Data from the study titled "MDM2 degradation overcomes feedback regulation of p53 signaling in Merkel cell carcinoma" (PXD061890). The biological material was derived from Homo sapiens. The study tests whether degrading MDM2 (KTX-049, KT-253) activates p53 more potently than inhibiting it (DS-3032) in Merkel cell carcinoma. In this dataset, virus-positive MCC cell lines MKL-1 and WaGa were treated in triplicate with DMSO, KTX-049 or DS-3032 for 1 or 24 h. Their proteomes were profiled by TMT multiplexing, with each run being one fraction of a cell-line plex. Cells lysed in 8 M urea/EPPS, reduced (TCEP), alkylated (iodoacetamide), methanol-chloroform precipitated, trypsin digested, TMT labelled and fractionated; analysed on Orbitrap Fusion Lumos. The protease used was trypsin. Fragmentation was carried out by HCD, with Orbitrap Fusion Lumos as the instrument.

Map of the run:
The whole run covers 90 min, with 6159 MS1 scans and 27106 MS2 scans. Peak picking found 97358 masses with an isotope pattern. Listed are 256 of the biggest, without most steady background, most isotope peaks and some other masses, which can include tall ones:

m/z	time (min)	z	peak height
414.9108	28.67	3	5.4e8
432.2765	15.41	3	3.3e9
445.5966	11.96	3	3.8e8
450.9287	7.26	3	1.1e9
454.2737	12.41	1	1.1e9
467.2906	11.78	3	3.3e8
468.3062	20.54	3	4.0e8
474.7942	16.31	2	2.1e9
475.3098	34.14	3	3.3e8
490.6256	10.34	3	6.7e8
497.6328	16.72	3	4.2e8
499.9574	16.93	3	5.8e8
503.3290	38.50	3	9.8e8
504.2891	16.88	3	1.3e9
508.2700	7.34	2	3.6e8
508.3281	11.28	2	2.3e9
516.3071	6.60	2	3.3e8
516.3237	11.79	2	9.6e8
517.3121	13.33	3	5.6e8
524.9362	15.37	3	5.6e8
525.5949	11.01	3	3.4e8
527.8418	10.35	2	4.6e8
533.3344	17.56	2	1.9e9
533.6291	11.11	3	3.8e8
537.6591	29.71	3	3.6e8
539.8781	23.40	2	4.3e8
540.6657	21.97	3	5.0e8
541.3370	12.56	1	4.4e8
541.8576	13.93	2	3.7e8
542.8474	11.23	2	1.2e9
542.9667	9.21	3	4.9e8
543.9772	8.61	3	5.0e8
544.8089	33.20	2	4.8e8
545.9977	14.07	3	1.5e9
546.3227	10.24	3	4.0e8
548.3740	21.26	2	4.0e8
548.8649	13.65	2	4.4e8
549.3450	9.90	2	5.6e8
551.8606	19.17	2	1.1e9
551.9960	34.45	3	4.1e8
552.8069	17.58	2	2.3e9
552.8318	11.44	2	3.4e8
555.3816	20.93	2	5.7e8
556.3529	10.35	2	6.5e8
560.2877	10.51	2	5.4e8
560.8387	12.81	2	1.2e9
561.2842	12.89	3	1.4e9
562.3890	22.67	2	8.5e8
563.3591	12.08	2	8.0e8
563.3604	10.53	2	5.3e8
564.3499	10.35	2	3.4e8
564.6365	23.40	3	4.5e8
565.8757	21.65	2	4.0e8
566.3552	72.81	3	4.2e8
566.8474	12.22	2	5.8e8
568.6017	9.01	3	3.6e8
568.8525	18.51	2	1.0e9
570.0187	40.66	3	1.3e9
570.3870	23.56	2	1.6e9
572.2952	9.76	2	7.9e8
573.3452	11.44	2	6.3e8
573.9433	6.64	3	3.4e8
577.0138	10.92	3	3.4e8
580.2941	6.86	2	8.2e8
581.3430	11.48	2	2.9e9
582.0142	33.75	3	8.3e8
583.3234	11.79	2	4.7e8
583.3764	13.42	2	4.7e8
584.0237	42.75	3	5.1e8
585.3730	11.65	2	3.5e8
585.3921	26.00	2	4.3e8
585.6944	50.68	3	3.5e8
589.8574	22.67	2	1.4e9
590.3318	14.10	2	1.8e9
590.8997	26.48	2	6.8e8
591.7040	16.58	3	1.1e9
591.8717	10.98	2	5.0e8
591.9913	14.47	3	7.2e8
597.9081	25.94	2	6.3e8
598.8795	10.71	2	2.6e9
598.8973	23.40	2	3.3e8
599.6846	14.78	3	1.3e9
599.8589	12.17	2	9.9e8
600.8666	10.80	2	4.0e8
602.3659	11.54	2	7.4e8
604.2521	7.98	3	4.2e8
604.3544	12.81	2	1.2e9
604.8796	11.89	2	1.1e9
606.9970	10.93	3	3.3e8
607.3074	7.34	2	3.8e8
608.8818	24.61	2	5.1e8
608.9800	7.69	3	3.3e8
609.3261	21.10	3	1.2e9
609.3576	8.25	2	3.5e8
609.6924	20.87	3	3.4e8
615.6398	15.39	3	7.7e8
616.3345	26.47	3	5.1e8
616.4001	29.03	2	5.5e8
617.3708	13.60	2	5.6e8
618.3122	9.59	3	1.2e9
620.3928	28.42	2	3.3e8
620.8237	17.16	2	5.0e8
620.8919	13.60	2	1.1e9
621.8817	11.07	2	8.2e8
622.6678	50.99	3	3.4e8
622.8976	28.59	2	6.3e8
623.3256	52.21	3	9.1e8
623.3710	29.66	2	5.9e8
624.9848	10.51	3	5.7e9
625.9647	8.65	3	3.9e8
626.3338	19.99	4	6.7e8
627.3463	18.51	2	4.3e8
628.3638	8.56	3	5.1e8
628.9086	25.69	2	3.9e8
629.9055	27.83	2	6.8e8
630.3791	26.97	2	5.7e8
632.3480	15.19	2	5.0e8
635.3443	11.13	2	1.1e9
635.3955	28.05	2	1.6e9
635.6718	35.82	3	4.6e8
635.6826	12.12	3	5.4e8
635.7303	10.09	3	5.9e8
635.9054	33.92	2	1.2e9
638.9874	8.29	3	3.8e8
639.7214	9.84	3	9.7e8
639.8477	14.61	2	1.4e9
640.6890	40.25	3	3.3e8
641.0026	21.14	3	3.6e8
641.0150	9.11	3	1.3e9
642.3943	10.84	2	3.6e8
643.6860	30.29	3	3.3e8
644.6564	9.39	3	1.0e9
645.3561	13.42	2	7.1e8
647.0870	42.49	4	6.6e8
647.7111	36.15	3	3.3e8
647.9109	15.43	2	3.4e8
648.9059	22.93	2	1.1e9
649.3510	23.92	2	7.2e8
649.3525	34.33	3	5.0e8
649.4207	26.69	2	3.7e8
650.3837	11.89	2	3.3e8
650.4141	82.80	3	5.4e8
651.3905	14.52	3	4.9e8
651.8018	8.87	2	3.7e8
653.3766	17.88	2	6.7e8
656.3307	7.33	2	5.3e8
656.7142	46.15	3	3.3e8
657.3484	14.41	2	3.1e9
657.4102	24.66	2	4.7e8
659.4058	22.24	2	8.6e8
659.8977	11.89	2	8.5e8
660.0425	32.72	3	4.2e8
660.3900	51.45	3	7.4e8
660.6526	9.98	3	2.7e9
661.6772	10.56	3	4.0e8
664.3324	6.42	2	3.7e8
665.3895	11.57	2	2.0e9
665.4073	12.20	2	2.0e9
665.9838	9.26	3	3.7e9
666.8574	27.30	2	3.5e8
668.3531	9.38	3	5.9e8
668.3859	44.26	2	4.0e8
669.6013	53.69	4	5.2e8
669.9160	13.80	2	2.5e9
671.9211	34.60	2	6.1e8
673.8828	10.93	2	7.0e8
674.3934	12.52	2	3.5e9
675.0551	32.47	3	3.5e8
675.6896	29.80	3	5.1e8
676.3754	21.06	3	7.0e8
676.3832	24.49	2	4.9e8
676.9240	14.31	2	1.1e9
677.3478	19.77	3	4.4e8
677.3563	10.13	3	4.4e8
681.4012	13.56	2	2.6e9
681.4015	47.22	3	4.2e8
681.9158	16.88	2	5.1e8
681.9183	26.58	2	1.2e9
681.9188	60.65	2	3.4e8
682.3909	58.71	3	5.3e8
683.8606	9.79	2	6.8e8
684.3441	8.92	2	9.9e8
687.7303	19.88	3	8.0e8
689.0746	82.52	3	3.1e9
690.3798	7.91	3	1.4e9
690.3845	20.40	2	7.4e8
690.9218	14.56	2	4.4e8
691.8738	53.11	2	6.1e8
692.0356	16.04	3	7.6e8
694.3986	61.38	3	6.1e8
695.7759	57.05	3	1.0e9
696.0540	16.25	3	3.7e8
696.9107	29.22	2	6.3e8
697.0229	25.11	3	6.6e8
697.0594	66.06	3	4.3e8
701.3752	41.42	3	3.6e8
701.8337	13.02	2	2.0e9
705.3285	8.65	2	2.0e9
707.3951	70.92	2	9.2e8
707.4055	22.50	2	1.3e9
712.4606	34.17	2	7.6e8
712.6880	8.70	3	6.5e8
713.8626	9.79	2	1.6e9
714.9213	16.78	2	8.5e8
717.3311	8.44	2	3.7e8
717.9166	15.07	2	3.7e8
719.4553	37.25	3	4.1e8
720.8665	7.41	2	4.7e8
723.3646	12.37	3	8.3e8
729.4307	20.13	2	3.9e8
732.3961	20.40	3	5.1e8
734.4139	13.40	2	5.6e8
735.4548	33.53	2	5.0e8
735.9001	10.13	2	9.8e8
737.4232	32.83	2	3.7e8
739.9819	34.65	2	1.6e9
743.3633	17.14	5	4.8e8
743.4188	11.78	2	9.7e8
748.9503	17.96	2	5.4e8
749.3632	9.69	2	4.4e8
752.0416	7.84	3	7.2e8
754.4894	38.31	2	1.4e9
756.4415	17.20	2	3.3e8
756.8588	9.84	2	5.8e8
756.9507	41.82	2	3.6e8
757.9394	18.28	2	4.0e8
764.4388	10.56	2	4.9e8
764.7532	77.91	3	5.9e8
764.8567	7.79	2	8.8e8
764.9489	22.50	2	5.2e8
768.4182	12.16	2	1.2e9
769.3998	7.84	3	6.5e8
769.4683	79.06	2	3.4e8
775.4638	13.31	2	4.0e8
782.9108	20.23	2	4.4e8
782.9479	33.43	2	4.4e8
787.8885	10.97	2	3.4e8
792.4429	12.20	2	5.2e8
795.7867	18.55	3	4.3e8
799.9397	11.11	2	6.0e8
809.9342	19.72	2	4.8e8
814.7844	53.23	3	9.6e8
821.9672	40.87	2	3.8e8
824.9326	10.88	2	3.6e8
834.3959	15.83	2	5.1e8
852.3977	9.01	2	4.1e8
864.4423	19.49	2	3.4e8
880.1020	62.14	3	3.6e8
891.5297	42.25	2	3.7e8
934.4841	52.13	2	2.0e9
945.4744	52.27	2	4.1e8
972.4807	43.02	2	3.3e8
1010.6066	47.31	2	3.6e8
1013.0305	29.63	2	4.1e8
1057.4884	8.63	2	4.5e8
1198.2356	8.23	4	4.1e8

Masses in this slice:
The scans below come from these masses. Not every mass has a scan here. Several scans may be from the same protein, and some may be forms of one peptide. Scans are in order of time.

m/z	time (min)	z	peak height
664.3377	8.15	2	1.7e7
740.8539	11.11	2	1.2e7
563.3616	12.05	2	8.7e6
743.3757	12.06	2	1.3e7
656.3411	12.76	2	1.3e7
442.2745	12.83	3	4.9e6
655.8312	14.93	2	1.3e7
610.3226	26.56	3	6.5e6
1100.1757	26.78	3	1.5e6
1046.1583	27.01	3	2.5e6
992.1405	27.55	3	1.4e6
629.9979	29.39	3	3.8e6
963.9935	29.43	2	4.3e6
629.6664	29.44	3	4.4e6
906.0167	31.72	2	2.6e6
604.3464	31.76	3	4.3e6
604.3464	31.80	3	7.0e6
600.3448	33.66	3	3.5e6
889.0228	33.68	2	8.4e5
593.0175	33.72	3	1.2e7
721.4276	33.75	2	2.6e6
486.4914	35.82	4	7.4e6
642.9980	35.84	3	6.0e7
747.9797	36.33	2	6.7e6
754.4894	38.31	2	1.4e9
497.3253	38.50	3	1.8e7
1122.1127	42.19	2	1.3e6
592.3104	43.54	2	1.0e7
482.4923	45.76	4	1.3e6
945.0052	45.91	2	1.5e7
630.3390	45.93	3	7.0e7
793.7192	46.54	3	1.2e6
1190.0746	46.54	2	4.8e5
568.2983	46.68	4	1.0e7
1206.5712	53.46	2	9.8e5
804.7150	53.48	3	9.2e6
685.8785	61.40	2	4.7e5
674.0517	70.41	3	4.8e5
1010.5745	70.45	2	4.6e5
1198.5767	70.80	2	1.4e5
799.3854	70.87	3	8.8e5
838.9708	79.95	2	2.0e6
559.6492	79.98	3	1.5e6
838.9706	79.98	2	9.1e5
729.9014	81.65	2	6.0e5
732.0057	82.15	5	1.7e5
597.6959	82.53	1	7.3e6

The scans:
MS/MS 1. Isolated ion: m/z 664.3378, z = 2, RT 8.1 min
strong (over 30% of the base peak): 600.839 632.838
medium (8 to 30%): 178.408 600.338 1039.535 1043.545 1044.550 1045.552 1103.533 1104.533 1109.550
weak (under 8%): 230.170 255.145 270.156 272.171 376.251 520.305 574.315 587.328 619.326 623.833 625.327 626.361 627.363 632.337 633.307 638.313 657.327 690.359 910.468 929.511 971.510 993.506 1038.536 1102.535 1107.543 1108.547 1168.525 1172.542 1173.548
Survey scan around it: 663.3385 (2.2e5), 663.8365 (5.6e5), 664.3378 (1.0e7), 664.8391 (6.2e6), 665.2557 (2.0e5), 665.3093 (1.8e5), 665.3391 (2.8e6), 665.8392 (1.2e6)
Putative peptide: [TMTpro]-AM[Oxidation]DISAM[Oxidation]PR
Certainty: highly likely
From: Centrosomal protein of 170 kDa (CEP170, Q5SW79)
Peak identities: 632.337 -> parent-CH4SO++, 255.145 -> y2-NH3, 626.361 -> y6-CH4SO, 574.315 -> b3-CH4SO, 376.251 -> b1, 690.359 -> y6, 272.171 -> y2, 638.313 -> b3

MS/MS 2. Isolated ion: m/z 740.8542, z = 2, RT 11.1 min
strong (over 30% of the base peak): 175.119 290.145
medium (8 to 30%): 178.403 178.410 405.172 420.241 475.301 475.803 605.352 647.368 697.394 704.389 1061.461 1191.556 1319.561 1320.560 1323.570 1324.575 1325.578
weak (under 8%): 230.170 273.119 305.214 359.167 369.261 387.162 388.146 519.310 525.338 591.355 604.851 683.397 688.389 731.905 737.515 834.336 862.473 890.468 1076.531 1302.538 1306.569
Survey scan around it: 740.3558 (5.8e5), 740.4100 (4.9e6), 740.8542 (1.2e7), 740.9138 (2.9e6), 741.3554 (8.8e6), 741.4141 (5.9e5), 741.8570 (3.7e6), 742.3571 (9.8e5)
Putative peptide: [TMTpro]-DVQGWGEN[Deamidated]DR
Certainty: almost certain
From: Serine/threonine-protein phosphatase PP1-beta catalytic subunit (PPP1CB, P62140) (or a close relative)
Peak identities: 290.145 -> y2, 175.119 -> y1, 1061.461 -> y9, 1191.556 -> b8, 420.241 -> b1, 405.172 -> y3, 647.368 -> b3, 704.389 -> b4, 519.310 -> b2, 890.468 -> b5, 1076.531 -> b7, 862.473 -> a5, 273.119 -> y2-NH3, 387.162 -> y3-H2O, 834.336 -> y7, 305.214 -> cleaved tag, 388.146 -> y3-NH3

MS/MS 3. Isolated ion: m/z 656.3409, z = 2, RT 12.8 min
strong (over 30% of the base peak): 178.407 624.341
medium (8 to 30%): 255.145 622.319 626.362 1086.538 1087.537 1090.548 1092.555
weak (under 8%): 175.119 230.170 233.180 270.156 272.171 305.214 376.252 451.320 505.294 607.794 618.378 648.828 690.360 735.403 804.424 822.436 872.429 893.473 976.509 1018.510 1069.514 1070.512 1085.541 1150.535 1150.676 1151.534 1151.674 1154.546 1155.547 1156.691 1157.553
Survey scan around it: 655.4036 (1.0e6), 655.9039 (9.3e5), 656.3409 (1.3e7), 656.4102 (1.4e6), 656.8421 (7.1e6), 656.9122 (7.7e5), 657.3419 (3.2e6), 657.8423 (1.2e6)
Relative to scan 1, the neutral mass is about 15.99 Da lighter. Recurring here: that scan's b1, y2 and y6. Moved by the same mass: scan 1's b3 to 622.319.
Putative peptide: [TMTpro]-AMDISAM[Oxidation]PR
Certainty: almost certain
From: Centrosomal protein of 170 kDa (CEP170, Q5SW79)
Peak identities: 624.341 -> parent-CH4SO++, 626.362 -> y6-CH4SO, 622.319 -> b3, 255.145 -> y2-NH3, 893.473 -> b6, 376.252 -> b1, 272.171 -> y2, 690.360 -> y6, 305.214 -> cleaved tag, 822.436 -> b5, 804.424 -> b5-H2O, 872.429 -> y8-CH4SO, 735.403 -> b4, 976.509 -> b7-CH4SO, 175.119 -> y1

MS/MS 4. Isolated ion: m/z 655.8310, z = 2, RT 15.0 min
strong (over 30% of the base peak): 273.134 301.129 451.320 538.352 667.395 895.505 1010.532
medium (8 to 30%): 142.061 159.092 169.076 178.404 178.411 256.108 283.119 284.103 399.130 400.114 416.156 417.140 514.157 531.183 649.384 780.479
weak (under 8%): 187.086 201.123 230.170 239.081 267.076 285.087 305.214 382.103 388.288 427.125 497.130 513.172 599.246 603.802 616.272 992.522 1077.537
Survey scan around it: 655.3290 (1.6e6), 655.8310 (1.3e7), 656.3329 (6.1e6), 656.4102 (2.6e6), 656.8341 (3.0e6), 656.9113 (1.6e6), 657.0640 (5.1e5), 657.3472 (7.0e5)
Putative peptide: NWDDIESK[TMTpro]
Certainty: almost certain
From: Centrosomal protein of 170 kDa (CEP170, Q5SW79) (or a close relative)
Peak identities: 667.395 -> y3, 273.134 -> a2, 538.352 -> y2, 1010.532 -> y6, 301.129 -> b2, 451.320 -> y1, 895.505 -> y5, 159.092 -> immonium W, 780.479 -> y4, 284.103 -> b2-NH3, 531.183 -> b4, 649.384 -> y3-H2O, 514.157 -> b4-NH3, 417.140 -> internal WDD, 283.119 -> b2-H2O, 416.156 -> b3, 399.130 -> b3-NH3, 305.214 -> cleaved tag, 992.522 -> y6-H2O, 513.172 -> b4-H2O

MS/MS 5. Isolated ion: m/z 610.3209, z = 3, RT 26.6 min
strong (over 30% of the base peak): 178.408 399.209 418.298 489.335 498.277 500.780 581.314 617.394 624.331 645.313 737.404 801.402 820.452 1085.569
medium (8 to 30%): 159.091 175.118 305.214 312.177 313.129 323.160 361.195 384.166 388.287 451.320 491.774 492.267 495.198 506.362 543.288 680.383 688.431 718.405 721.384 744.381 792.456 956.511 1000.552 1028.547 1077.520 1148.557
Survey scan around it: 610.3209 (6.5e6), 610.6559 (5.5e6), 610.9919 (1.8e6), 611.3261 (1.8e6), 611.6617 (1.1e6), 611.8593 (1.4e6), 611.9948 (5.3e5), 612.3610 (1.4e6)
Putative peptide: [TMTpro]-LAQAN[Ammonia-loss]GWGVM[Oxidation]VSHR
Certainty: more likely than not
From: Alpha-enolase (ENO1, P06733), if the peptide is right
Peak identities: 737.404 -> y7-CH4SO, 617.394 -> b3, 581.314 -> y5-CH4SO, 489.335 -> b2, 1085.569 -> b8, 801.402 -> y7, 418.298 -> b1, 645.313 -> y5, 399.209 -> y3, 498.277 -> y4, 175.118 -> y1, 680.383 -> y6-CH4SO, 1000.552 -> a7, 688.431 -> b4, 305.214 -> cleaved tag, 323.160 -> y5++, 1148.557 -> y11-CH4SO, 312.177 -> y2, 1077.520 -> y10-CH4SO, 159.091 -> immonium W, 1028.547 -> b7, 744.381 -> y6

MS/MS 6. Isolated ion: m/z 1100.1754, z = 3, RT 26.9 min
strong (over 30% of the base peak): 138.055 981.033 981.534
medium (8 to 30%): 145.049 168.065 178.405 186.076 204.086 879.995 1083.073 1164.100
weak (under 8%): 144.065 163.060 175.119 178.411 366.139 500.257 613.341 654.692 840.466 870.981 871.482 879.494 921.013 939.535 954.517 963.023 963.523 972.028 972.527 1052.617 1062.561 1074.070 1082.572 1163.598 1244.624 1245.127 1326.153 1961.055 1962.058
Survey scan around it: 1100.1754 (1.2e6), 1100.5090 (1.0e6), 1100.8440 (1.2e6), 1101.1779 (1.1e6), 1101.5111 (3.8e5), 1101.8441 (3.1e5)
Putative peptide: [TMTpro]-GN[Glycan:HexNAc2Hex7]ETIVNLIHSTR
Certainty: highly likely
From: Carboxypeptidase E (CPE, P16870)
Peak identities: 981.534 -> Y1++ iso1, 981.033 -> Y1++, 138.055 -> ox HexNAc fragment, 204.086 -> ox HexNAc, 1083.073 -> Y2++ iso1, 1164.100 -> Y3++ iso1, 879.995 -> Y0++ iso1, 186.076 -> ox HexNAc-H2O, 168.065 -> ox HexNAc-2H2O, 1082.572 -> Y2++, 879.494 -> Y0++, 1163.598 -> Y3++, 366.139 -> ox HexHexNAc, 1962.058 -> Y1 iso1, 1245.127 -> Y4++ iso1, 500.257 -> y4, 840.466 -> y7, 1961.055 -> Y1, 144.065 -> ox HexNAc fragment, 939.535 -> y8, 1244.624 -> Y4++, 613.341 -> y5, 175.119 -> y1, 1052.617 -> y9

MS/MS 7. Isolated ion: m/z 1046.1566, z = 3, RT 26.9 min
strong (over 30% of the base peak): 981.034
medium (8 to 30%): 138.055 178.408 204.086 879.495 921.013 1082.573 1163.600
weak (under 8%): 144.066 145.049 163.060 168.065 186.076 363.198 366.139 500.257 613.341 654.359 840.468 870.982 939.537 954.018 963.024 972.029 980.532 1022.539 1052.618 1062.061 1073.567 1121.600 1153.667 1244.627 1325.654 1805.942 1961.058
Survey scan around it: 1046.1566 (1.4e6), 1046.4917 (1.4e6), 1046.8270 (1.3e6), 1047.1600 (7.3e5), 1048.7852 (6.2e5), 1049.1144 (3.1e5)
Putative peptide: [TMTpro]-GN[Glycan:HexNAc2Hex6]ETIVNLIHSTR
Certainty: highly likely
From: Carboxypeptidase E (CPE, P16870)
Peak identities: 981.034 -> Y1++, 138.055 -> ox HexNAc fragment, 204.086 -> ox HexNAc, 1082.573 -> Y2++, 1163.600 -> Y3++, 879.495 -> Y0++, 186.076 -> ox HexNAc-H2O, 1244.627 -> Y4++, 168.065 -> ox HexNAc-2H2O, 1961.058 -> Y1, 366.139 -> ox HexHexNAc, 500.257 -> y4, 1325.654 -> Y5++, 840.468 -> y7, 939.537 -> y8, 654.359 -> Y1+++, 1153.667 -> y10, 363.198 -> y3, 144.066 -> ox HexNAc fragment, 613.341 -> y5, 1052.618 -> y9

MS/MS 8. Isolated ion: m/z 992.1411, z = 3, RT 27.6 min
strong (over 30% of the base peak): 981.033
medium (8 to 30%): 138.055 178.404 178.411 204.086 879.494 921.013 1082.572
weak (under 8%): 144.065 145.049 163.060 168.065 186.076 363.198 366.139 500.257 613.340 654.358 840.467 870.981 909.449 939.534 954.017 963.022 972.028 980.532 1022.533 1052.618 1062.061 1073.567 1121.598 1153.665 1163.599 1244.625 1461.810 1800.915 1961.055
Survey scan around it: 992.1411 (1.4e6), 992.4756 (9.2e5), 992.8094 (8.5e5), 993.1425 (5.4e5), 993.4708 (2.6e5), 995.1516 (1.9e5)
Putative peptide: [TMTpro]-GN[Glycan:HexNAc2Hex5]ETIVNLIHSTR
Certainty: highly likely
From: Carboxypeptidase E (CPE, P16870)
Peak identities: 981.033 -> Y1++, 138.055 -> ox HexNAc fragment, 204.086 -> ox HexNAc, 1082.572 -> Y2++, 879.494 -> Y0++, 186.076 -> ox HexNAc-H2O, 168.065 -> ox HexNAc-2H2O, 1163.599 -> Y3++, 500.257 -> y4, 1244.625 -> Y4++, 840.467 -> y7, 654.358 -> Y1+++, 1961.055 -> Y1, 366.139 -> ox HexHexNAc, 939.534 -> y8, 1153.665 -> y10, 363.198 -> y3, 144.065 -> ox HexNAc fragment, 613.340 -> y5, 1052.618 -> y9

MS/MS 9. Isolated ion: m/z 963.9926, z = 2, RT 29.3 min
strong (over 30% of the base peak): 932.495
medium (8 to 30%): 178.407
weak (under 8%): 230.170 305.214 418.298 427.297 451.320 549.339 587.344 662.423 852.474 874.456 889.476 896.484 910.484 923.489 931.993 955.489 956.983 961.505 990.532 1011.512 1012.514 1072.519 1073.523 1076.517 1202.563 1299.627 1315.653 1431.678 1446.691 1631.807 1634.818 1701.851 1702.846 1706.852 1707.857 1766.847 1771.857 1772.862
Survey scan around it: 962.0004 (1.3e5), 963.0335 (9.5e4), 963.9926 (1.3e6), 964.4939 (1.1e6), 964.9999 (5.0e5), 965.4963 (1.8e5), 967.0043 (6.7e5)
Putative peptide: [TMTpro]-LMIEM[Oxidation]DGTENK[TMTpro], carrying a sodium ion in place of a proton (+21.982 Da) at an undetermined site
Certainty: about even
From: Alpha-enolase (ENO1, P06733), if the peptide is right
Peak identities: 874.456 -> y5, 931.993 -> parent-CH4SO++, 418.298 -> b1, 549.339 -> b2, 305.214 -> cleaved tag, 1073.523 -> y7-CH4SO iso1, 451.320 -> y1, 1072.519 -> y7-CH4SO, 662.423 -> b3

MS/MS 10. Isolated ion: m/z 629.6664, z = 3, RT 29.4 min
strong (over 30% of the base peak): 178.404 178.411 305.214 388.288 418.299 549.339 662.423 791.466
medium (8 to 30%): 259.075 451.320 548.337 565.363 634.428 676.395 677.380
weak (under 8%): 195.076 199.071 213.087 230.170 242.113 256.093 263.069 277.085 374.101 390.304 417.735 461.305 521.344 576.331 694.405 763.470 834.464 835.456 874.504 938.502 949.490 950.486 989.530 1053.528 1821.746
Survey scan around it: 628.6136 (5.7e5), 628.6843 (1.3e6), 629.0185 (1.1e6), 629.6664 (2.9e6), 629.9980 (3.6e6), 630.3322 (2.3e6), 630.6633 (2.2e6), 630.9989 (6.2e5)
Putative peptide: [TMTpro]-LMIEM[Oxidation]DGT[Dehydrated]ENK[TMTpro]
Certainty: highly likely
From: Alpha-enolase (ENO1, P06733)
Peak identities: 549.339 -> b2, 662.423 -> b3, 791.466 -> b4, 418.299 -> b1, 305.214 -> cleaved tag, 451.320 -> y1, 565.363 -> y2, 548.337 -> y2-NH3, 259.075 -> internal EM[Oxidation]-H2O, 677.380 -> y3-NH3, 676.395 -> y3-H2O, 634.428 -> a3, 390.304 -> a1, 263.069 -> internal M[Oxidation]D, 195.076 -> internal T[Dehydrated]E-H2O, 834.464 -> y5, 277.085 -> internal EM[Oxidation], 989.530 -> b6-CH4SO, 763.470 -> a4, 213.087 -> internal T[Dehydrated]E, 521.344 -> a2, 874.504 -> b5-CH4SO, 938.502 -> b5, 949.490 -> y6, 950.486 -> y6 iso1, 1053.528 -> b6, 256.093 -> internal DGT[Dehydrated], 417.735 -> y5++, 694.405 -> y3

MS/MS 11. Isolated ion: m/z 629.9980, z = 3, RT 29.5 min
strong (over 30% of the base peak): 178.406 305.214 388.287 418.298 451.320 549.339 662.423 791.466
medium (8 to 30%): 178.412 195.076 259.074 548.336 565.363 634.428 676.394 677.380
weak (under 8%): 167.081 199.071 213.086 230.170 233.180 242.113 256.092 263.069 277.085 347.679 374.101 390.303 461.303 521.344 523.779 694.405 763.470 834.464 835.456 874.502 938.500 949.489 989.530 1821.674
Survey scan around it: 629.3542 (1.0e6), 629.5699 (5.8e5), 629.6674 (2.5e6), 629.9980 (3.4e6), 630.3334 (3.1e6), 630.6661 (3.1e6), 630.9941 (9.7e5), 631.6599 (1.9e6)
Putative peptide: unidentified

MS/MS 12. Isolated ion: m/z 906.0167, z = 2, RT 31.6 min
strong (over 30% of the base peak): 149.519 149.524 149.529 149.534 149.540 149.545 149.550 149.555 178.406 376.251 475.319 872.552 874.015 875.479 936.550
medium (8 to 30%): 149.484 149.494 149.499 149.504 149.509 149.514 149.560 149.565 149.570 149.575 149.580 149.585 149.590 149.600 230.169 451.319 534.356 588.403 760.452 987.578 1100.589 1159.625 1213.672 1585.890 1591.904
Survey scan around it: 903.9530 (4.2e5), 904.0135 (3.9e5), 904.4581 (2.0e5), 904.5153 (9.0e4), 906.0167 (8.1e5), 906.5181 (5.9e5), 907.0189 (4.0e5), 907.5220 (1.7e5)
Putative peptide: [TMTpro]-AVLGDDPQLM[Oxidation]K[TMTpro]
Certainty: almost certain
From: TAF6-like RNA polymerase II p300/CBP-associated factor-associated factor 65 kDa subunit 6L (TAF6L, Q9Y6J9)
Peak identities: 874.015 -> parent-CH4SO++, 875.479 -> b6, 872.552 -> y5-CH4SO, 936.550 -> y5, 475.319 -> b2, 376.251 -> b1, 760.452 -> b5, 451.319 -> y1, 588.403 -> b3, 534.356 -> y2-CH4SO, 1100.589 -> b8, 1213.672 -> b9, 1159.625 -> y8-CH4SO, 987.578 -> y6-CH4SO

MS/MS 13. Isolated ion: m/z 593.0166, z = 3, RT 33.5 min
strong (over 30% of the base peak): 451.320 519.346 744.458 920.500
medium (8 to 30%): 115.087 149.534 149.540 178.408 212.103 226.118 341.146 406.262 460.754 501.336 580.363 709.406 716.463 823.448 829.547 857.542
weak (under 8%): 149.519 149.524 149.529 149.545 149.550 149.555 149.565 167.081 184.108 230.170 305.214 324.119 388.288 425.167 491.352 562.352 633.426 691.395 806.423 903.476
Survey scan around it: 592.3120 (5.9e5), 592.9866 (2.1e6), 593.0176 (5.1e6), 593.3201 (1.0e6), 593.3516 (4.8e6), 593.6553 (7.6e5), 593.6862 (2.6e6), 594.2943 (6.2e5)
Putative peptide: [TMTpro]-TLPQLPNEEK[TMTpro]
Certainty: almost certain
From: Centrosomal protein of 170 kDa (CEP170, Q5SW79)
Peak identities: 519.346 -> b2, 744.458 -> b4, 451.320 -> y1, 920.500 -> y5, 406.262 -> b1, 580.363 -> y2, 709.406 -> y3, 226.118 -> internal PQ, 823.448 -> y4, 460.754 -> y5++, 212.103 -> internal PN, 857.542 -> b5, 716.463 -> a4, 341.146 -> internal PNE, 829.547 -> a5, 501.336 -> b2-H2O, 305.214 -> cleaved tag, 491.352 -> a2, 691.395 -> y3-H2O, 562.352 -> y2-H2O, 903.476 -> y5-NH3, 184.108 -> internal PN-CO, 806.423 -> y4-NH3

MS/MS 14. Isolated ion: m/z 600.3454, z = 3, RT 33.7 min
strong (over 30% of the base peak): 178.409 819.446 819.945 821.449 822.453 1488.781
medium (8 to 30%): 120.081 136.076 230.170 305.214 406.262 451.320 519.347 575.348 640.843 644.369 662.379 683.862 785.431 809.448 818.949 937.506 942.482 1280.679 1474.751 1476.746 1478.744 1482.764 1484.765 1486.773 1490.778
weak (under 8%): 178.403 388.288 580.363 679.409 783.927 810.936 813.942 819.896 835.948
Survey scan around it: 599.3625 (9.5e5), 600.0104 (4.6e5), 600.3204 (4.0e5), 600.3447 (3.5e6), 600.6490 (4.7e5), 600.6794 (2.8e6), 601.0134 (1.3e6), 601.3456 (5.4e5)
Putative peptide: [TMTpro]-TLPQLPNEEK[TMTpro] with a sodium ion in place of a proton (+21.982 Da) (unlocalised)
Certainty: about even
From: Centrosomal protein of 170 kDa (CEP170, Q5SW79), if the peptide is right
Peak identities: 519.347 -> b2, 1280.679 -> y8, 406.262 -> b1, 451.320 -> y1, 305.214 -> cleaved tag, 942.482 -> y5, 640.843 -> y8++, 580.363 -> y2

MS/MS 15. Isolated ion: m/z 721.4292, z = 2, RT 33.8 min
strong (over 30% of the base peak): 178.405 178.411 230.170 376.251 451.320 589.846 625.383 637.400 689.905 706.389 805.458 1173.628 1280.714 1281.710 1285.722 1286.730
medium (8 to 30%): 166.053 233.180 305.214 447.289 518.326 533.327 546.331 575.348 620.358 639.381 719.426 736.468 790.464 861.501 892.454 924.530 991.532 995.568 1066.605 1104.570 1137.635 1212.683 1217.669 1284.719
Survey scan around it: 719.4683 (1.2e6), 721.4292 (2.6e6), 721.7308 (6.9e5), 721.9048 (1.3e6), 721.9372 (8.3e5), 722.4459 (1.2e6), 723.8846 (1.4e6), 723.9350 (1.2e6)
Putative peptide: [TMTpro]-AAAGMVWK[TMTpro]
Certainty: almost certain
From: Deoxynucleotidyltransferase terminal-interacting protein 1 (DNTTIP1, Q9H147)
Peak identities: 451.320 -> y1, 805.458 -> b6, 637.400 -> y2, 706.389 -> b5, 376.251 -> b1, 447.289 -> b2, 991.532 -> b7, 518.326 -> b3, 305.214 -> cleaved tag, 575.348 -> b4, 736.468 -> y3, 1066.605 -> y7, 924.530 -> y5, 995.568 -> y6

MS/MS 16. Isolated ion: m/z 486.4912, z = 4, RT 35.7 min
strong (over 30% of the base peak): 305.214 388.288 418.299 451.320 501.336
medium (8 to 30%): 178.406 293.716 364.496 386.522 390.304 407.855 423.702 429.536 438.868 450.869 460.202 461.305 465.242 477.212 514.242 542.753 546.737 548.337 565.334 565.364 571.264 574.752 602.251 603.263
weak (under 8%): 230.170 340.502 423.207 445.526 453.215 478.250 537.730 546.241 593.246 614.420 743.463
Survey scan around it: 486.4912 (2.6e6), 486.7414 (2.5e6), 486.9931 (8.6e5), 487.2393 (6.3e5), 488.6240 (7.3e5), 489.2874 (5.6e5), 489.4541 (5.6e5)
Putative peptide: [TMTpro]-LM[Oxidation]IEMDGTENK[TMTpro] + a calcium ion in place of two protons (+37.947 Da) (site open)
Certainty: about even
From: Alpha-enolase (ENO1, P06733), if the peptide is right
Peak identities: 418.299 -> b1, 305.214 -> cleaved tag, 451.320 -> y1, 501.336 -> b2-CH4SO, 565.334 -> b2, 565.364 -> y2, 390.304 -> a1, 548.337 -> y2-NH3, 743.463 -> b4-CH4SO, 614.420 -> b3-CH4SO

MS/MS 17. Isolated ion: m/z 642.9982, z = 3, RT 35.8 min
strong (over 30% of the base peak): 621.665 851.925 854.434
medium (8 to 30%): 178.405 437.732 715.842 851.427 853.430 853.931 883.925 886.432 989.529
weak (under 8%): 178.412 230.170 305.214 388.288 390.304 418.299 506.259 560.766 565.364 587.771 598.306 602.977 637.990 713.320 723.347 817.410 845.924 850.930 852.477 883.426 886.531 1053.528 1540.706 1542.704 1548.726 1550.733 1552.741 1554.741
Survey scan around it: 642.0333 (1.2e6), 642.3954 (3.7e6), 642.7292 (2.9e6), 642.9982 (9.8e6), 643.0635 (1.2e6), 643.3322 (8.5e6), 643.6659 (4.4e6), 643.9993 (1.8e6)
Putative peptide: [TMTpro]-LM[Oxidation]IEMDGTENK[TMTpro], carrying a sodium ion in place of a proton (+21.982 Da) at an undetermined site
Certainty: less likely
Runners-up: [TMTpro]-LMIEM[Oxidation]DGTENK[TMTpro] and a sodium ion in place of a proton (+21.982 Da), position not fixed by the fragments [less likely]
The peaks do not settle the modification site.
From: Alpha-enolase (ENO1, P06733), if the peptide is right
Peak identities (first sequence): 621.665 -> parent-CH4SO+++, 418.299 -> b1, 560.766 -> y7++, 305.214 -> cleaved tag, 565.364 -> y2, 390.304 -> a1, 852.477 -> y5

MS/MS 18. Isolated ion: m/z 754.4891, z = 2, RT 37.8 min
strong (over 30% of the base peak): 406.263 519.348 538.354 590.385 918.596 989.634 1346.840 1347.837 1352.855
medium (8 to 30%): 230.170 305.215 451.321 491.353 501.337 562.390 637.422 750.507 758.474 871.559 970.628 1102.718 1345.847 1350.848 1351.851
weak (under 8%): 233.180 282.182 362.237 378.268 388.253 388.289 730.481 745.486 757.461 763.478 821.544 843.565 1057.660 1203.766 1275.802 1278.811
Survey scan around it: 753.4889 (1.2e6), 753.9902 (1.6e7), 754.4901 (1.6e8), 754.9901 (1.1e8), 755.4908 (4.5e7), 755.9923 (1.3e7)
Putative peptide: [TMTpro]-TIAPALVSK[TMTpro]
Certainty: almost certain
From: Alpha-enolase (ENO1, P06733)
Peak identities: 918.596 -> y6, 590.385 -> b3, 538.354 -> y2, 519.348 -> b2, 406.263 -> b1, 989.634 -> y7, 871.559 -> b6, 970.628 -> b7, 637.422 -> y3, 758.474 -> b5, 451.321 -> y1, 750.507 -> y4, 1102.718 -> y8, 305.215 -> cleaved tag, 562.390 -> a3, 491.353 -> a2, 501.337 -> b2-H2O, 1057.660 -> b8, 745.486 -> parent-H2O++, 821.544 -> y5, 282.182 -> internal IAP, 378.268 -> a1, 843.565 -> a6, 730.481 -> a5

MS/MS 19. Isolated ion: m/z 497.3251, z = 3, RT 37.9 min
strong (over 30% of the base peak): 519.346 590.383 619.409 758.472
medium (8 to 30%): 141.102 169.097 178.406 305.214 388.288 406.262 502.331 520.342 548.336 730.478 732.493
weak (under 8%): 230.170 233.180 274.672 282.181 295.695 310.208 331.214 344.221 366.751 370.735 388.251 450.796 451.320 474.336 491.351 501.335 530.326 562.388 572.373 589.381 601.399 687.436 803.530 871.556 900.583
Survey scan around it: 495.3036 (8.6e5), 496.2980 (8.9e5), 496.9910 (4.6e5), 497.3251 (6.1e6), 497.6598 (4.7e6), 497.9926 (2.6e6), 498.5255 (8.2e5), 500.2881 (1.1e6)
Against scan 18, this peptide measures about 18.01 Da lighter. Recurring here: that scan's b1, b2, b3, b5, b6 and y1. Shifted by that mass: scan 18's y2 to 520.342, y3 to 619.409, y4 to 732.493, y5 to 803.530, y6 to 900.583.
Putative peptide: [TMTpro]-TIAPALVS[Dehydrated]K[TMTpro]
Certainty: highly likely
From: Alpha-enolase (ENO1, P06733)
Peak identities: 590.383 -> b3, 758.472 -> b5, 519.346 -> b2, 619.409 -> y3, 406.262 -> b1, 520.342 -> y2, 732.493 -> y4, 502.331 -> y2-H2O, 305.214 -> cleaved tag, 141.102 -> internal AP-CO, 730.478 -> a5, 169.097 -> internal AP, 803.530 -> y5, 871.556 -> b6, 451.320 -> y1, 310.208 -> y3++, 562.388 -> a3, 491.351 -> a2, 501.335 -> b2-H2O, 687.436 -> b4, 366.751 -> y4++, 900.583 -> y6, 601.399 -> y3-H2O, 282.181 -> internal IAP, 572.373 -> b3-H2O, 450.796 -> y6++

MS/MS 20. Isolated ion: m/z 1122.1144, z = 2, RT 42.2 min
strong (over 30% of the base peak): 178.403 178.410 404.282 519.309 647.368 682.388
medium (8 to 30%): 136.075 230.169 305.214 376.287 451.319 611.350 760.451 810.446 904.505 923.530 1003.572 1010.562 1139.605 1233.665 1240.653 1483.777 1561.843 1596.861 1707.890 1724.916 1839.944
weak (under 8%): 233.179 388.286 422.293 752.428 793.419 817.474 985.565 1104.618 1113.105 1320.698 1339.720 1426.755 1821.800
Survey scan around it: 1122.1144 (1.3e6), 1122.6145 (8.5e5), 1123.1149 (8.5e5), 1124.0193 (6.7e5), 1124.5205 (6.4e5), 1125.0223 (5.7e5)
Putative peptide: [TMTpro]-VN[Deamidated]QIGSVTESIQAC[Carbamidomethyl]K[TMTpro]
Certainty: about even
Runners-up: [TMTpro]-VN[Deamidated]QIGSVTESLQAC[Carbamidomethyl]K[TMTpro] [about even]
Leucine and isoleucine cannot be told apart here.
From: Alpha-enolase (ENO1, P06733) (or a close relative)
Peak identities (first sequence): 519.309 -> b2, 404.282 -> b1, 682.388 -> y3, 647.368 -> b3, 611.350 -> y2, 1010.562 -> y6, 451.319 -> y1, 810.446 -> y4, 1240.653 -> y8, 760.451 -> b4, 1724.916 -> y13, 1483.777 -> y11, 376.287 -> a1, 1139.605 -> y7, 305.214 -> cleaved tag, 923.530 -> y5, 904.505 -> b6, 1561.843 -> b12, 1233.665 -> b9, 1707.890 -> y13-NH3, 1003.572 -> b7, 1596.861 -> y12, 1839.944 -> y14, 793.419 -> y4-NH3, 1339.720 -> y9, 1320.698 -> b10, 985.565 -> b7-H2O, 817.474 -> b5, 1113.105 -> parent-H2O++, 1426.755 -> y10, 1104.618 -> b8

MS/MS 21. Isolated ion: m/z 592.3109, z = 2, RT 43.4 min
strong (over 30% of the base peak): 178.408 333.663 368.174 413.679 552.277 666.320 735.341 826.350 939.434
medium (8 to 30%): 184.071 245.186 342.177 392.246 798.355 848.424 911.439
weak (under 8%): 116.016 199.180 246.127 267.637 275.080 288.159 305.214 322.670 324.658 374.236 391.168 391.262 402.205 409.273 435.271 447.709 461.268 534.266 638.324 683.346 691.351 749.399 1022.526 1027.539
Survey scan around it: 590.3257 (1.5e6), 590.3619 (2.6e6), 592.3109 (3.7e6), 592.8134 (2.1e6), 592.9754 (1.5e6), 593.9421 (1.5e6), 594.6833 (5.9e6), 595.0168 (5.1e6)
Putative peptide: [TMTpro]-SC[Carbamidomethyl]NC[Carbamidomethyl]LLL
Certainty: almost certain
From: Alpha-enolase (ENO1, P06733)
Peak identities: 826.350 -> b4, 666.320 -> b3, 939.434 -> b5, 552.277 -> b2, 392.246 -> b1, 798.355 -> a4, 245.186 -> y2, 911.439 -> a5, 638.324 -> a3, 305.214 -> cleaved tag, 534.266 -> b2-H2O

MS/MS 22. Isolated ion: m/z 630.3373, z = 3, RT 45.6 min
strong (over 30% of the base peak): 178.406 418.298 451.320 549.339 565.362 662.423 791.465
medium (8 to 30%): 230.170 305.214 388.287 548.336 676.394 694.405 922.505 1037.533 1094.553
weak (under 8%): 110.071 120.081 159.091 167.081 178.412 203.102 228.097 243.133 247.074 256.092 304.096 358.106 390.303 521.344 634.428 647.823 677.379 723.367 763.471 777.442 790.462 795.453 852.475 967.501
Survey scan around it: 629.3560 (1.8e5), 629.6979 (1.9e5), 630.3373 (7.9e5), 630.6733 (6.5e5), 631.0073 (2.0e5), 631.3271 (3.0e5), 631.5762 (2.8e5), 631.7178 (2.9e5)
Against scan 10, the neutral mass is about 2.01 Da heavier. Shared peaks include that scan's b1, b2, b3, b4, y1, y2 and y3.
Putative peptide: [TMTpro]-LMIEMDGTENK[TMTpro]
Certainty: almost certain
From: Alpha-enolase (ENO1, P06733)
Peak identities: 791.465 -> b4, 549.339 -> b2, 565.362 -> y2, 662.423 -> b3, 451.320 -> y1, 418.298 -> b1, 694.405 -> y3, 305.214 -> cleaved tag, 1037.533 -> b6, 922.505 -> b5, 548.336 -> y2-NH3, 1094.553 -> b7, 676.394 -> y3-H2O, 777.442 -> y4-H2O, 852.475 -> y5, 763.471 -> a4, 247.074 -> internal MD, 634.428 -> a3, 390.303 -> a1, 677.379 -> y3-NH3, 967.501 -> y6, 795.453 -> y4, 521.344 -> a2, 243.133 -> internal IE, 304.096 -> internal MDG

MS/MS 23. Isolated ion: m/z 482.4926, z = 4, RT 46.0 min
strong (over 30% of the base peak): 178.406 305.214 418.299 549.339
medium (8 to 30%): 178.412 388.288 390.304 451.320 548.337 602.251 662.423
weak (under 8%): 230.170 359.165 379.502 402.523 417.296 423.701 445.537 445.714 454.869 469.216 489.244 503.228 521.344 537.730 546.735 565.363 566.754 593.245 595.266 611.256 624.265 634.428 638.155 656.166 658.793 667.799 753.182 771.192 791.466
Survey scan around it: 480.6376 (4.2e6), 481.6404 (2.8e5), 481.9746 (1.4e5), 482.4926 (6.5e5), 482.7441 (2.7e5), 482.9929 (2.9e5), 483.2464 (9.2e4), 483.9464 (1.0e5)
Against scan 22, this peptide measures about 37.95 Da heavier. Recurring here: that scan's b1, b2, b3, b4, y1 and y2.
Putative peptide: [TMTpro]-LMIEMDGTENK[TMTpro] + a calcium ion in place of two protons (+37.947 Da) (site open)
Certainty: highly likely
From: Alpha-enolase (ENO1, P06733)
Peak identities: 418.299 -> b1, 549.339 -> b2, 305.214 -> cleaved tag, 390.304 -> a1, 451.320 -> y1, 548.337 -> y2-NH3, 662.423 -> b3, 521.344 -> a2, 565.363 -> y2, 791.466 -> b4, 503.228 -> y6++, 624.265 -> y8-H2O++, 634.428 -> a3

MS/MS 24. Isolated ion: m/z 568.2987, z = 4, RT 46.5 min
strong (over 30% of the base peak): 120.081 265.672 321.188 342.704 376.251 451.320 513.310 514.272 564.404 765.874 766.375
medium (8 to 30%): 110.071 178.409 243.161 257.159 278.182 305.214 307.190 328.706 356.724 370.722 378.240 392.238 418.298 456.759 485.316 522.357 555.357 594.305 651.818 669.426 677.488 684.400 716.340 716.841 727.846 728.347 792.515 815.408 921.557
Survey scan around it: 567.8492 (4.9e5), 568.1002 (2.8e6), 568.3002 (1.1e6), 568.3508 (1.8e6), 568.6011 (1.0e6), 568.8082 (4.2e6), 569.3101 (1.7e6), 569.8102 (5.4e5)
Putative peptide: [TMTpro]-AHQVVEDGYEFFAK[TMTpro], carrying a sodium ion in place of a proton (+21.982 Da) at an undetermined site
Certainty: highly likely
From: Serine/threonine-protein phosphatase PP1-beta catalytic subunit (PPP1CB, P62140) (or a close relative)
Peak identities: 321.188 -> b3++, 451.320 -> y1, 513.310 -> b2, 376.251 -> b1, 766.375 -> y10++ iso1, 765.874 -> y10++, 120.081 -> immonium F, 110.071 -> immonium H, 522.357 -> y2, 728.347 -> b10++ iso1, 716.841 -> y9++ iso1, 727.846 -> b10++, 716.340 -> y9++, 815.408 -> y11++, 370.722 -> b4++, 485.316 -> a2, 257.159 -> b2++, 651.818 -> y8++, 305.214 -> cleaved tag, 669.426 -> y3

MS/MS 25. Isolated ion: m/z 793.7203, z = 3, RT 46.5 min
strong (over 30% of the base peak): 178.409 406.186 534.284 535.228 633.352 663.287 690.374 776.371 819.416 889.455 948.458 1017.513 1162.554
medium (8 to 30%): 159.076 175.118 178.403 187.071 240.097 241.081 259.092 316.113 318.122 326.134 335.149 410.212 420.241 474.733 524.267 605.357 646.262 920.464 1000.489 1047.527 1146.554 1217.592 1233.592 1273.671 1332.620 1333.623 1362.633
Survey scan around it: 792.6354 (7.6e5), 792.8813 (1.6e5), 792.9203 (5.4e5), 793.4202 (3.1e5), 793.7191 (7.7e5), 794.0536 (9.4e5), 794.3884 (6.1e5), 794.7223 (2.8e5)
Putative peptide: [TMTpro]-DNVGEEVDAEQLIQEAC[Carbamidomethyl]R
Certainty: almost certain
From: Deoxynucleotidyltransferase terminal-interacting protein 1 (DNTTIP1, Q9H147)
Peak identities: 948.458 -> b6, 633.352 -> b3, 776.371 -> y6, 819.416 -> b5, 663.287 -> y5, 690.374 -> b4, 889.455 -> y7, 534.284 -> b2, 406.186 -> y3, 535.228 -> y4, 1017.513 -> y8, 1162.554 -> b8, 1047.527 -> b7, 1333.623 -> y11 iso1, 1332.620 -> y11, 187.071 -> internal GE, 335.149 -> y2, 175.118 -> y1, 1146.554 -> y9, 316.113 -> internal GEE, 1217.592 -> y10, 159.076 -> internal GE-CO, 605.357 -> a3, 420.241 -> b1, 1000.489 -> y8-NH3, 646.262 -> y5-NH3, 1233.592 -> b9, 1362.633 -> b10, 241.081 -> internal EE-H2O, 259.092 -> internal EE, 318.122 -> y2-NH3, 920.464 -> a6

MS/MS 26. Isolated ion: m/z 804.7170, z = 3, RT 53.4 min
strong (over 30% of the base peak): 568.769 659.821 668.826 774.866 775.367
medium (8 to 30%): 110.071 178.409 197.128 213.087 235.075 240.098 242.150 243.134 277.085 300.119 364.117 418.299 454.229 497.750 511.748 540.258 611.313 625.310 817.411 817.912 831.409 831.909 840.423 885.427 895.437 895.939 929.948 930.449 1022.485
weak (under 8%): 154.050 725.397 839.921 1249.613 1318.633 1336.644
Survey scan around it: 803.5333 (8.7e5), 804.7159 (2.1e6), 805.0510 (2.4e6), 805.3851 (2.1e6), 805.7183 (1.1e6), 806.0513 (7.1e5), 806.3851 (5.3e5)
Putative peptide: [TMTpro]-IFC[Carbamidomethyl]C[Carbamidomethyl]HGGLSPDLQSM[Oxidation]EQI
Certainty: almost certain
From: Serine/threonine-protein phosphatase PP1-beta catalytic subunit (PPP1CB, P62140) (or a close relative)
Peak identities: 775.367 -> b11++ iso1, 774.866 -> b11++, 659.821 -> b9-H2O++, 668.826 -> b9++, 568.769 -> b7++, 831.909 -> b12++ iso1, 625.310 -> b8++, 895.939 -> b13++ iso1, 831.409 -> b12++, 242.150 -> y2-H2O, 243.134 -> y2-NH3, 930.449 -> b14-NH3++, 235.075 -> internal SM[Oxidation], 540.258 -> b6++, 895.437 -> b13++, 885.427 -> b4, 213.087 -> internal PD, 418.299 -> b1, 1022.485 -> b5, 300.119 -> internal SPD, 511.748 -> b5++, 364.117 -> internal SM[Oxidation]E, 454.229 -> internal PDLQ, 929.948 -> b14-H2O++, 277.085 -> internal M[Oxidation]E, 110.071 -> immonium H, 1318.633 -> b9-H2O, 1249.613 -> b8, 725.397 -> b3, 1336.644 -> b9

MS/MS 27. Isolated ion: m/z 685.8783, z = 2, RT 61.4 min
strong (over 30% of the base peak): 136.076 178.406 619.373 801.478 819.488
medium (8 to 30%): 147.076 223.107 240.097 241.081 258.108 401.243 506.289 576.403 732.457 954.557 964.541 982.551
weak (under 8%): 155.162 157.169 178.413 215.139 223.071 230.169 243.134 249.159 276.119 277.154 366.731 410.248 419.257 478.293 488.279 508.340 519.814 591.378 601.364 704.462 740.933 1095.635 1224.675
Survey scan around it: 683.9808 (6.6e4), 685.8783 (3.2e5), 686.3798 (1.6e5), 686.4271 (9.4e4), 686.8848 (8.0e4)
Putative peptide: [TMTpro]-NSLISYLEQ
Certainty: almost certain
From: Carboxypeptidase E (CPE, P16870)
Peak identities: 619.373 -> b3, 801.478 -> b5-H2O, 819.488 -> b5, 136.076 -> immonium Y, 506.289 -> b2, 732.457 -> b4, 258.108 -> y2-H2O, 964.541 -> b6-H2O, 147.076 -> y1, 982.551 -> b6, 954.557 -> a6, 591.378 -> a3, 419.257 -> b1, 1095.635 -> b7, 249.159 -> internal YL-CO, 601.364 -> b3-H2O, 243.134 -> internal LE, 276.119 -> y2, 704.462 -> a4, 1224.675 -> b8, 488.279 -> b2-H2O, 277.154 -> internal YL, 478.293 -> a2, 215.139 -> internal LE-CO

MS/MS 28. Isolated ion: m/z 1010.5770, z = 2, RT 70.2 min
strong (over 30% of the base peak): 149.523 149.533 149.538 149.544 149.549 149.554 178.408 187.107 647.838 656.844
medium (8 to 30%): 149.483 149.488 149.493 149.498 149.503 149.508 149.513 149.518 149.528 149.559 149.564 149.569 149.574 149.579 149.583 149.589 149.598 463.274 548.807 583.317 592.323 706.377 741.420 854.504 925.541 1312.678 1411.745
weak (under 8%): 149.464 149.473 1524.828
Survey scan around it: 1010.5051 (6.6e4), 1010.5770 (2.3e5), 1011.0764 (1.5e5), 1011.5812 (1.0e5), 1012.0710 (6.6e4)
Putative peptide: [TMTpro]-HIADLAGNSEVILPVPA
Certainty: almost certain
From: Alpha-enolase (ENO1, P06733)
Peak identities: 187.107 -> y2, 656.844 -> b10++, 647.838 -> b10-H2O++, 706.377 -> b11++, 592.323 -> b9++, 548.807 -> b8++, 925.541 -> b6, 1411.745 -> b11, 741.420 -> b4, 854.504 -> b5, 1312.678 -> b10, 583.317 -> b9-H2O++, 1524.828 -> b12

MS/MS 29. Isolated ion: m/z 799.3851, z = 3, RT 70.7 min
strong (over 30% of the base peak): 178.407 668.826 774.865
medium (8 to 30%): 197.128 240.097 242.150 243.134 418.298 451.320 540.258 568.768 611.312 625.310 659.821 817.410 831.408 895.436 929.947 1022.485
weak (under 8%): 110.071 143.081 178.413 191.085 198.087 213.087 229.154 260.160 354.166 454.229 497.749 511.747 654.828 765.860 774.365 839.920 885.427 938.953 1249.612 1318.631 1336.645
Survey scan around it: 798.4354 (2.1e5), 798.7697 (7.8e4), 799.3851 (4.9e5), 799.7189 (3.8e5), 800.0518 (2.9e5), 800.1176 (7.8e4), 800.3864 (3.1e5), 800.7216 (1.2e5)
Against scan 26, the neutral mass is about 16.00 Da lighter. Shared peaks include scan 26's b7++, b8, b8++, b9, b9++, b11++, b12++ and b13++.
Putative peptide: [TMTpro]-IFC[Carbamidomethyl]C[Carbamidomethyl]HGGLSPDLQSMEQI
Certainty: almost certain
From: Serine/threonine-protein phosphatase PP1-beta catalytic subunit (PPP1CB, P62140) (or a close relative)
Peak identities: 774.865 -> b11++, 668.826 -> b9++, 659.821 -> b9-H2O++, 831.408 -> b12++, 242.150 -> y2-H2O, 625.310 -> b8++, 929.947 -> b14-H2O++, 568.768 -> b7++, 895.436 -> b13++, 243.134 -> y2-NH3, 540.258 -> b6++, 1022.485 -> b5, 418.298 -> b1, 1318.631 -> b9-H2O, 213.087 -> internal PD, 938.953 -> b14++, 1336.645 -> b9, 885.427 -> b4, 1249.612 -> b8, 511.747 -> b5++, 765.860 -> b11-H2O++, 260.160 -> y2, 110.071 -> immonium H, 454.229 -> internal PDLQ

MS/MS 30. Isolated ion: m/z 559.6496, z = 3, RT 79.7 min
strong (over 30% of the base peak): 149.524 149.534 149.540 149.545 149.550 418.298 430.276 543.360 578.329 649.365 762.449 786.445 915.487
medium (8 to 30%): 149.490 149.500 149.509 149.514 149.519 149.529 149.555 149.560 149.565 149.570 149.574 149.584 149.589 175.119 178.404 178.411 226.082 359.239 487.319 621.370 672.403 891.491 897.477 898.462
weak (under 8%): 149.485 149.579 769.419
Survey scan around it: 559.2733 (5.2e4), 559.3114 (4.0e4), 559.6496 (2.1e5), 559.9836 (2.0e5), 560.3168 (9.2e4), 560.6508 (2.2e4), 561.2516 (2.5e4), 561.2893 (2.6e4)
Putative peptide: [TMTpro]-IC[Carbamidomethyl]ALENELAALR
Certainty: almost certain
From: Mitochondrial fission regulator 1 (MTFR1, Q15390)
Peak identities: 649.365 -> b3, 786.445 -> y7, 430.276 -> y4, 543.360 -> y5, 578.329 -> b2, 418.298 -> b1, 915.487 -> y8, 762.449 -> b4, 891.491 -> b5, 672.403 -> y6, 175.119 -> y1, 359.239 -> y3, 898.462 -> y8-NH3, 621.370 -> a3, 897.477 -> y8-H2O, 769.419 -> y7-NH3

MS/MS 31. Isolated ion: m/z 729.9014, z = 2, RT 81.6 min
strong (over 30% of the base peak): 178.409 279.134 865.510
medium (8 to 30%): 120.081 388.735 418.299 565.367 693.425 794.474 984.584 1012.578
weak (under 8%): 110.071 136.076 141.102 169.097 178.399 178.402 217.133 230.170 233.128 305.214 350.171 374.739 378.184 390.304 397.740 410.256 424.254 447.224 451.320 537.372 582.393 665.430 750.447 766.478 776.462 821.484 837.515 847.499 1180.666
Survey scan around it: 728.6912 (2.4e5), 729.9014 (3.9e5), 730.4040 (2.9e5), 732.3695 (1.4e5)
Putative peptide: [TMTpro]-LFQTAFPAPY
Certainty: almost certain
From: TAF6-like RNA polymerase II p300/CBP-associated factor-associated factor 65 kDa subunit 6L (TAF6L, Q9Y6J9)
Peak identities: 279.134 -> y2, 865.510 -> b5, 1012.578 -> b6, 794.474 -> b4, 418.299 -> b1, 120.081 -> immonium F, 693.425 -> b3, 565.367 -> b2, 984.584 -> a6, 776.462 -> b4-H2O, 847.499 -> b5-H2O, 837.515 -> a5, 447.224 -> y4, 141.102 -> internal PA-CO, 350.171 -> y3, 390.304 -> a1, 1180.666 -> b8, 305.214 -> cleaved tag, 169.097 -> internal PA, 766.478 -> a4, 136.076 -> immonium Y, 537.372 -> a2, 665.430 -> a3

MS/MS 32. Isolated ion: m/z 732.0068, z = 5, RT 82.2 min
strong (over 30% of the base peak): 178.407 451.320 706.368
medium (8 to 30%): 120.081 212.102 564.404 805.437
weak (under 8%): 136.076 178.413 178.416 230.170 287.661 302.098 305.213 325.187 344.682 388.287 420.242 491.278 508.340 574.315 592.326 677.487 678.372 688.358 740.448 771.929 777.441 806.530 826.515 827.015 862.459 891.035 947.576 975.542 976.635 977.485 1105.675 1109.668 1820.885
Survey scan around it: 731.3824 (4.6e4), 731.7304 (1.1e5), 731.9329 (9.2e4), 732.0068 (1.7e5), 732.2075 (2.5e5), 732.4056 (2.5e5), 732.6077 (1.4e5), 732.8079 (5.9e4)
Putative peptide: [TMTpro]-DATNVGDEGGFAPNILENK[TMTpro]EGLELLK[TMTpro]
Certainty: almost certain
From: Alpha-enolase (ENO1, P06733)
Peak identities: 706.368 -> b4, 451.320 -> y1, 564.404 -> y2, 805.437 -> b5, 120.081 -> immonium F, 212.102 -> internal PN, 677.487 -> y3, 592.326 -> b3, 491.278 -> b2, 806.530 -> y4, 891.035 -> y10++, 325.187 -> internal PNI, 862.459 -> b6, 827.015 -> y9++ iso1, 947.576 -> y11++, 977.485 -> b7, 1109.668 -> y14++, 574.315 -> b3-H2O, 305.213 -> cleaved tag, 826.515 -> y9++, 976.635 -> y6, 302.098 -> internal GDE, 420.242 -> b1, 1105.675 -> y7, 678.372 -> a4, 777.441 -> a5, 688.358 -> b4-H2O

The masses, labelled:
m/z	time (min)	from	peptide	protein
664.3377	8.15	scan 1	[TMTpro]-AM[Oxidation]DISAM[Oxidation]PR	CEP170
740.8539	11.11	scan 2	[TMTpro]-DVQGWGEN[Deamidated]DR	PPP1CB (or a close relative)
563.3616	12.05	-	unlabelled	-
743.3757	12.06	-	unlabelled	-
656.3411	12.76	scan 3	[TMTpro]-AMDISAM[Oxidation]PR	CEP170
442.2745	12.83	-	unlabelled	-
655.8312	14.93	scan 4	NWDDIESK[TMTpro]	CEP170 (or a close relative)
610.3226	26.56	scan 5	[TMTpro]-LAQAN[Ammonia-loss]GWGVM[Oxidation]VSHR (uncertain)	ENO1, if the peptide is right
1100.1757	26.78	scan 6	[TMTpro]-GN[Glycan:HexNAc2Hex7]ETIVNLIHSTR	CPE
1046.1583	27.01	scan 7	[TMTpro]-GN[Glycan:HexNAc2Hex6]ETIVNLIHSTR	CPE
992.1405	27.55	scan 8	[TMTpro]-GN[Glycan:HexNAc2Hex5]ETIVNLIHSTR	CPE
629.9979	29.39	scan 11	unlabelled	-
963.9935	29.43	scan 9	[TMTpro]-LMIEM[Oxidation]DGTENK[TMTpro], carrying a sodium ion in place of a proton (+21.982 Da) at an undetermined site (only a guess)	ENO1, if the peptide is right
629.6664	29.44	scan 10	[TMTpro]-LMIEM[Oxidation]DGT[Dehydrated]ENK[TMTpro]	ENO1
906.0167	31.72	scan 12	[TMTpro]-AVLGDDPQLM[Oxidation]K[TMTpro]	TAF6L
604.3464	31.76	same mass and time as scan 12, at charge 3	[TMTpro]-AVLGDDPQLM[Oxidation]K[TMTpro]	TAF6L
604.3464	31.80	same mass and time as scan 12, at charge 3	[TMTpro]-AVLGDDPQLM[Oxidation]K[TMTpro]	TAF6L
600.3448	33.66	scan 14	[TMTpro]-TLPQLPNEEK[TMTpro] + a sodium ion in place of a proton (+21.982 Da) (site open) (only a guess)	CEP170, if the peptide is right
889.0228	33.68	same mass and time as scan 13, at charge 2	[TMTpro]-TLPQLPNEEK[TMTpro]	CEP170
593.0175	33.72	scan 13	[TMTpro]-TLPQLPNEEK[TMTpro]	CEP170
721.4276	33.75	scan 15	[TMTpro]-AAAGMVWK[TMTpro]	DNTTIP1
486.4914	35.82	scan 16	[TMTpro]-LM[Oxidation]IEMDGTENK[TMTpro], carrying a calcium ion in place of two protons (+37.947 Da) at an undetermined site (only a guess)	ENO1, if the peptide is right
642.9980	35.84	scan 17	[TMTpro]-LM[Oxidation]IEMDGTENK[TMTpro] plus a sodium ion in place of a proton (+21.982 Da), site not determined (only a guess)	ENO1, if the peptide is right
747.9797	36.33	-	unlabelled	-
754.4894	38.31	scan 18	[TMTpro]-TIAPALVSK[TMTpro]	ENO1
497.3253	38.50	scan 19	[TMTpro]-TIAPALVS[Dehydrated]K[TMTpro]	ENO1
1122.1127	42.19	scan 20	[TMTpro]-VN[Deamidated]QIGSVTESIQAC[Carbamidomethyl]K[TMTpro] (I or L uncertain)	ENO1 (or a close relative)
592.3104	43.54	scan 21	[TMTpro]-SC[Carbamidomethyl]NC[Carbamidomethyl]LLL	ENO1
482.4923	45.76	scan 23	[TMTpro]-LMIEMDGTENK[TMTpro], carrying a calcium ion in place of two protons (+37.947 Da) at an undetermined site	ENO1
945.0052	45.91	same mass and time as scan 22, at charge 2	[TMTpro]-LMIEMDGTENK[TMTpro]	ENO1
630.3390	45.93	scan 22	[TMTpro]-LMIEMDGTENK[TMTpro]	ENO1
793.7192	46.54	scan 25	[TMTpro]-DNVGEEVDAEQLIQEAC[Carbamidomethyl]R	DNTTIP1
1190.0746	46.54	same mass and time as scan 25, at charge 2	[TMTpro]-DNVGEEVDAEQLIQEAC[Carbamidomethyl]R	DNTTIP1
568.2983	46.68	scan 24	[TMTpro]-AHQVVEDGYEFFAK[TMTpro] and a sodium ion in place of a proton (+21.982 Da), position not fixed by the fragments	PPP1CB (or a close relative)
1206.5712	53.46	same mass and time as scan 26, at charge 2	[TMTpro]-IFC[Carbamidomethyl]C[Carbamidomethyl]HGGLSPDLQSM[Oxidation]EQI	PPP1CB (or a close relative)
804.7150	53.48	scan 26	[TMTpro]-IFC[Carbamidomethyl]C[Carbamidomethyl]HGGLSPDLQSM[Oxidation]EQI	PPP1CB (or a close relative)
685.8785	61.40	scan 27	[TMTpro]-NSLISYLEQ	CPE
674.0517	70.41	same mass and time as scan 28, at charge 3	[TMTpro]-HIADLAGNSEVILPVPA	ENO1
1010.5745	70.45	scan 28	[TMTpro]-HIADLAGNSEVILPVPA	ENO1
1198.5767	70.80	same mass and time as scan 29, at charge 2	[TMTpro]-IFC[Carbamidomethyl]C[Carbamidomethyl]HGGLSPDLQSMEQI	PPP1CB (or a close relative)
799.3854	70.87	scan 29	[TMTpro]-IFC[Carbamidomethyl]C[Carbamidomethyl]HGGLSPDLQSMEQI	PPP1CB (or a close relative)
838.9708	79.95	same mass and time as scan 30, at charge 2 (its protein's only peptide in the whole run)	[TMTpro]-IC[Carbamidomethyl]ALENELAALR	MTFR1 (rests on one peptide)
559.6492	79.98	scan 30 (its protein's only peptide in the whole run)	[TMTpro]-IC[Carbamidomethyl]ALENELAALR	MTFR1 (rests on one peptide)
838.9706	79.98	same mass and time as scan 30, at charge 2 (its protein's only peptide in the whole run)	[TMTpro]-IC[Carbamidomethyl]ALENELAALR	MTFR1 (rests on one peptide)
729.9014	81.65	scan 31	[TMTpro]-LFQTAFPAPY	TAF6L
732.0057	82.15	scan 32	[TMTpro]-DATNVGDEGGFAPNILENK[TMTpro]EGLELLK[TMTpro]	ENO1
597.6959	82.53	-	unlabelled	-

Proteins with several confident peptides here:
- Scans 1, 3, 4 and 13: 3 peptides of Centrosomal protein of 170 kDa (CEP170, Q5SW79). These scans cover residues 164-172, 644-653 and 1449-1456 of its 1584 residues. 1 of the peptides could also come from a close relative. Scan 14 may belong here too.
- Scans 2, 24, 26 and 29: 3 peptides of Serine/threonine-protein phosphatase PP1-beta catalytic subunit (PPP1CB, P62140). These scans cover residues 168-185, 211-220 and 246-259 of its 327 residues. Each could also come from a close relative.
- Scans 6, 7, 8 and 27: 2 peptides of Carboxypeptidase E (CPE, P16870). These scans cover residues 138-150 and 363-371 of its 476 residues.
- Scans 10, 18, 19, 20, 21, 22, 23, 28 and 32: 6 peptides of Alpha-enolase (ENO1, P06733). These scans cover residues 72-80, 93-103, 133-149, 203-228, 336-342 and 344-358 of its 434 residues. 1 of the peptides could also come from a close relative. Scans 5, 9, 16 and 17 may belong here too.
- Scans 12 and 31: 2 peptides of TAF6-like RNA polymerase II p300/CBP-associated factor-associated factor 65 kDa subunit 6L (TAF6L, Q9Y6J9). These scans cover residues 167-177 and 577-586 of its 622 residues.
- Scans 15 and 25: 2 peptides of Deoxynucleotidyltransferase terminal-interacting protein 1 (DNTTIP1, Q9H147). These scans cover residues 102-119 and 181-188 of its 329 residues.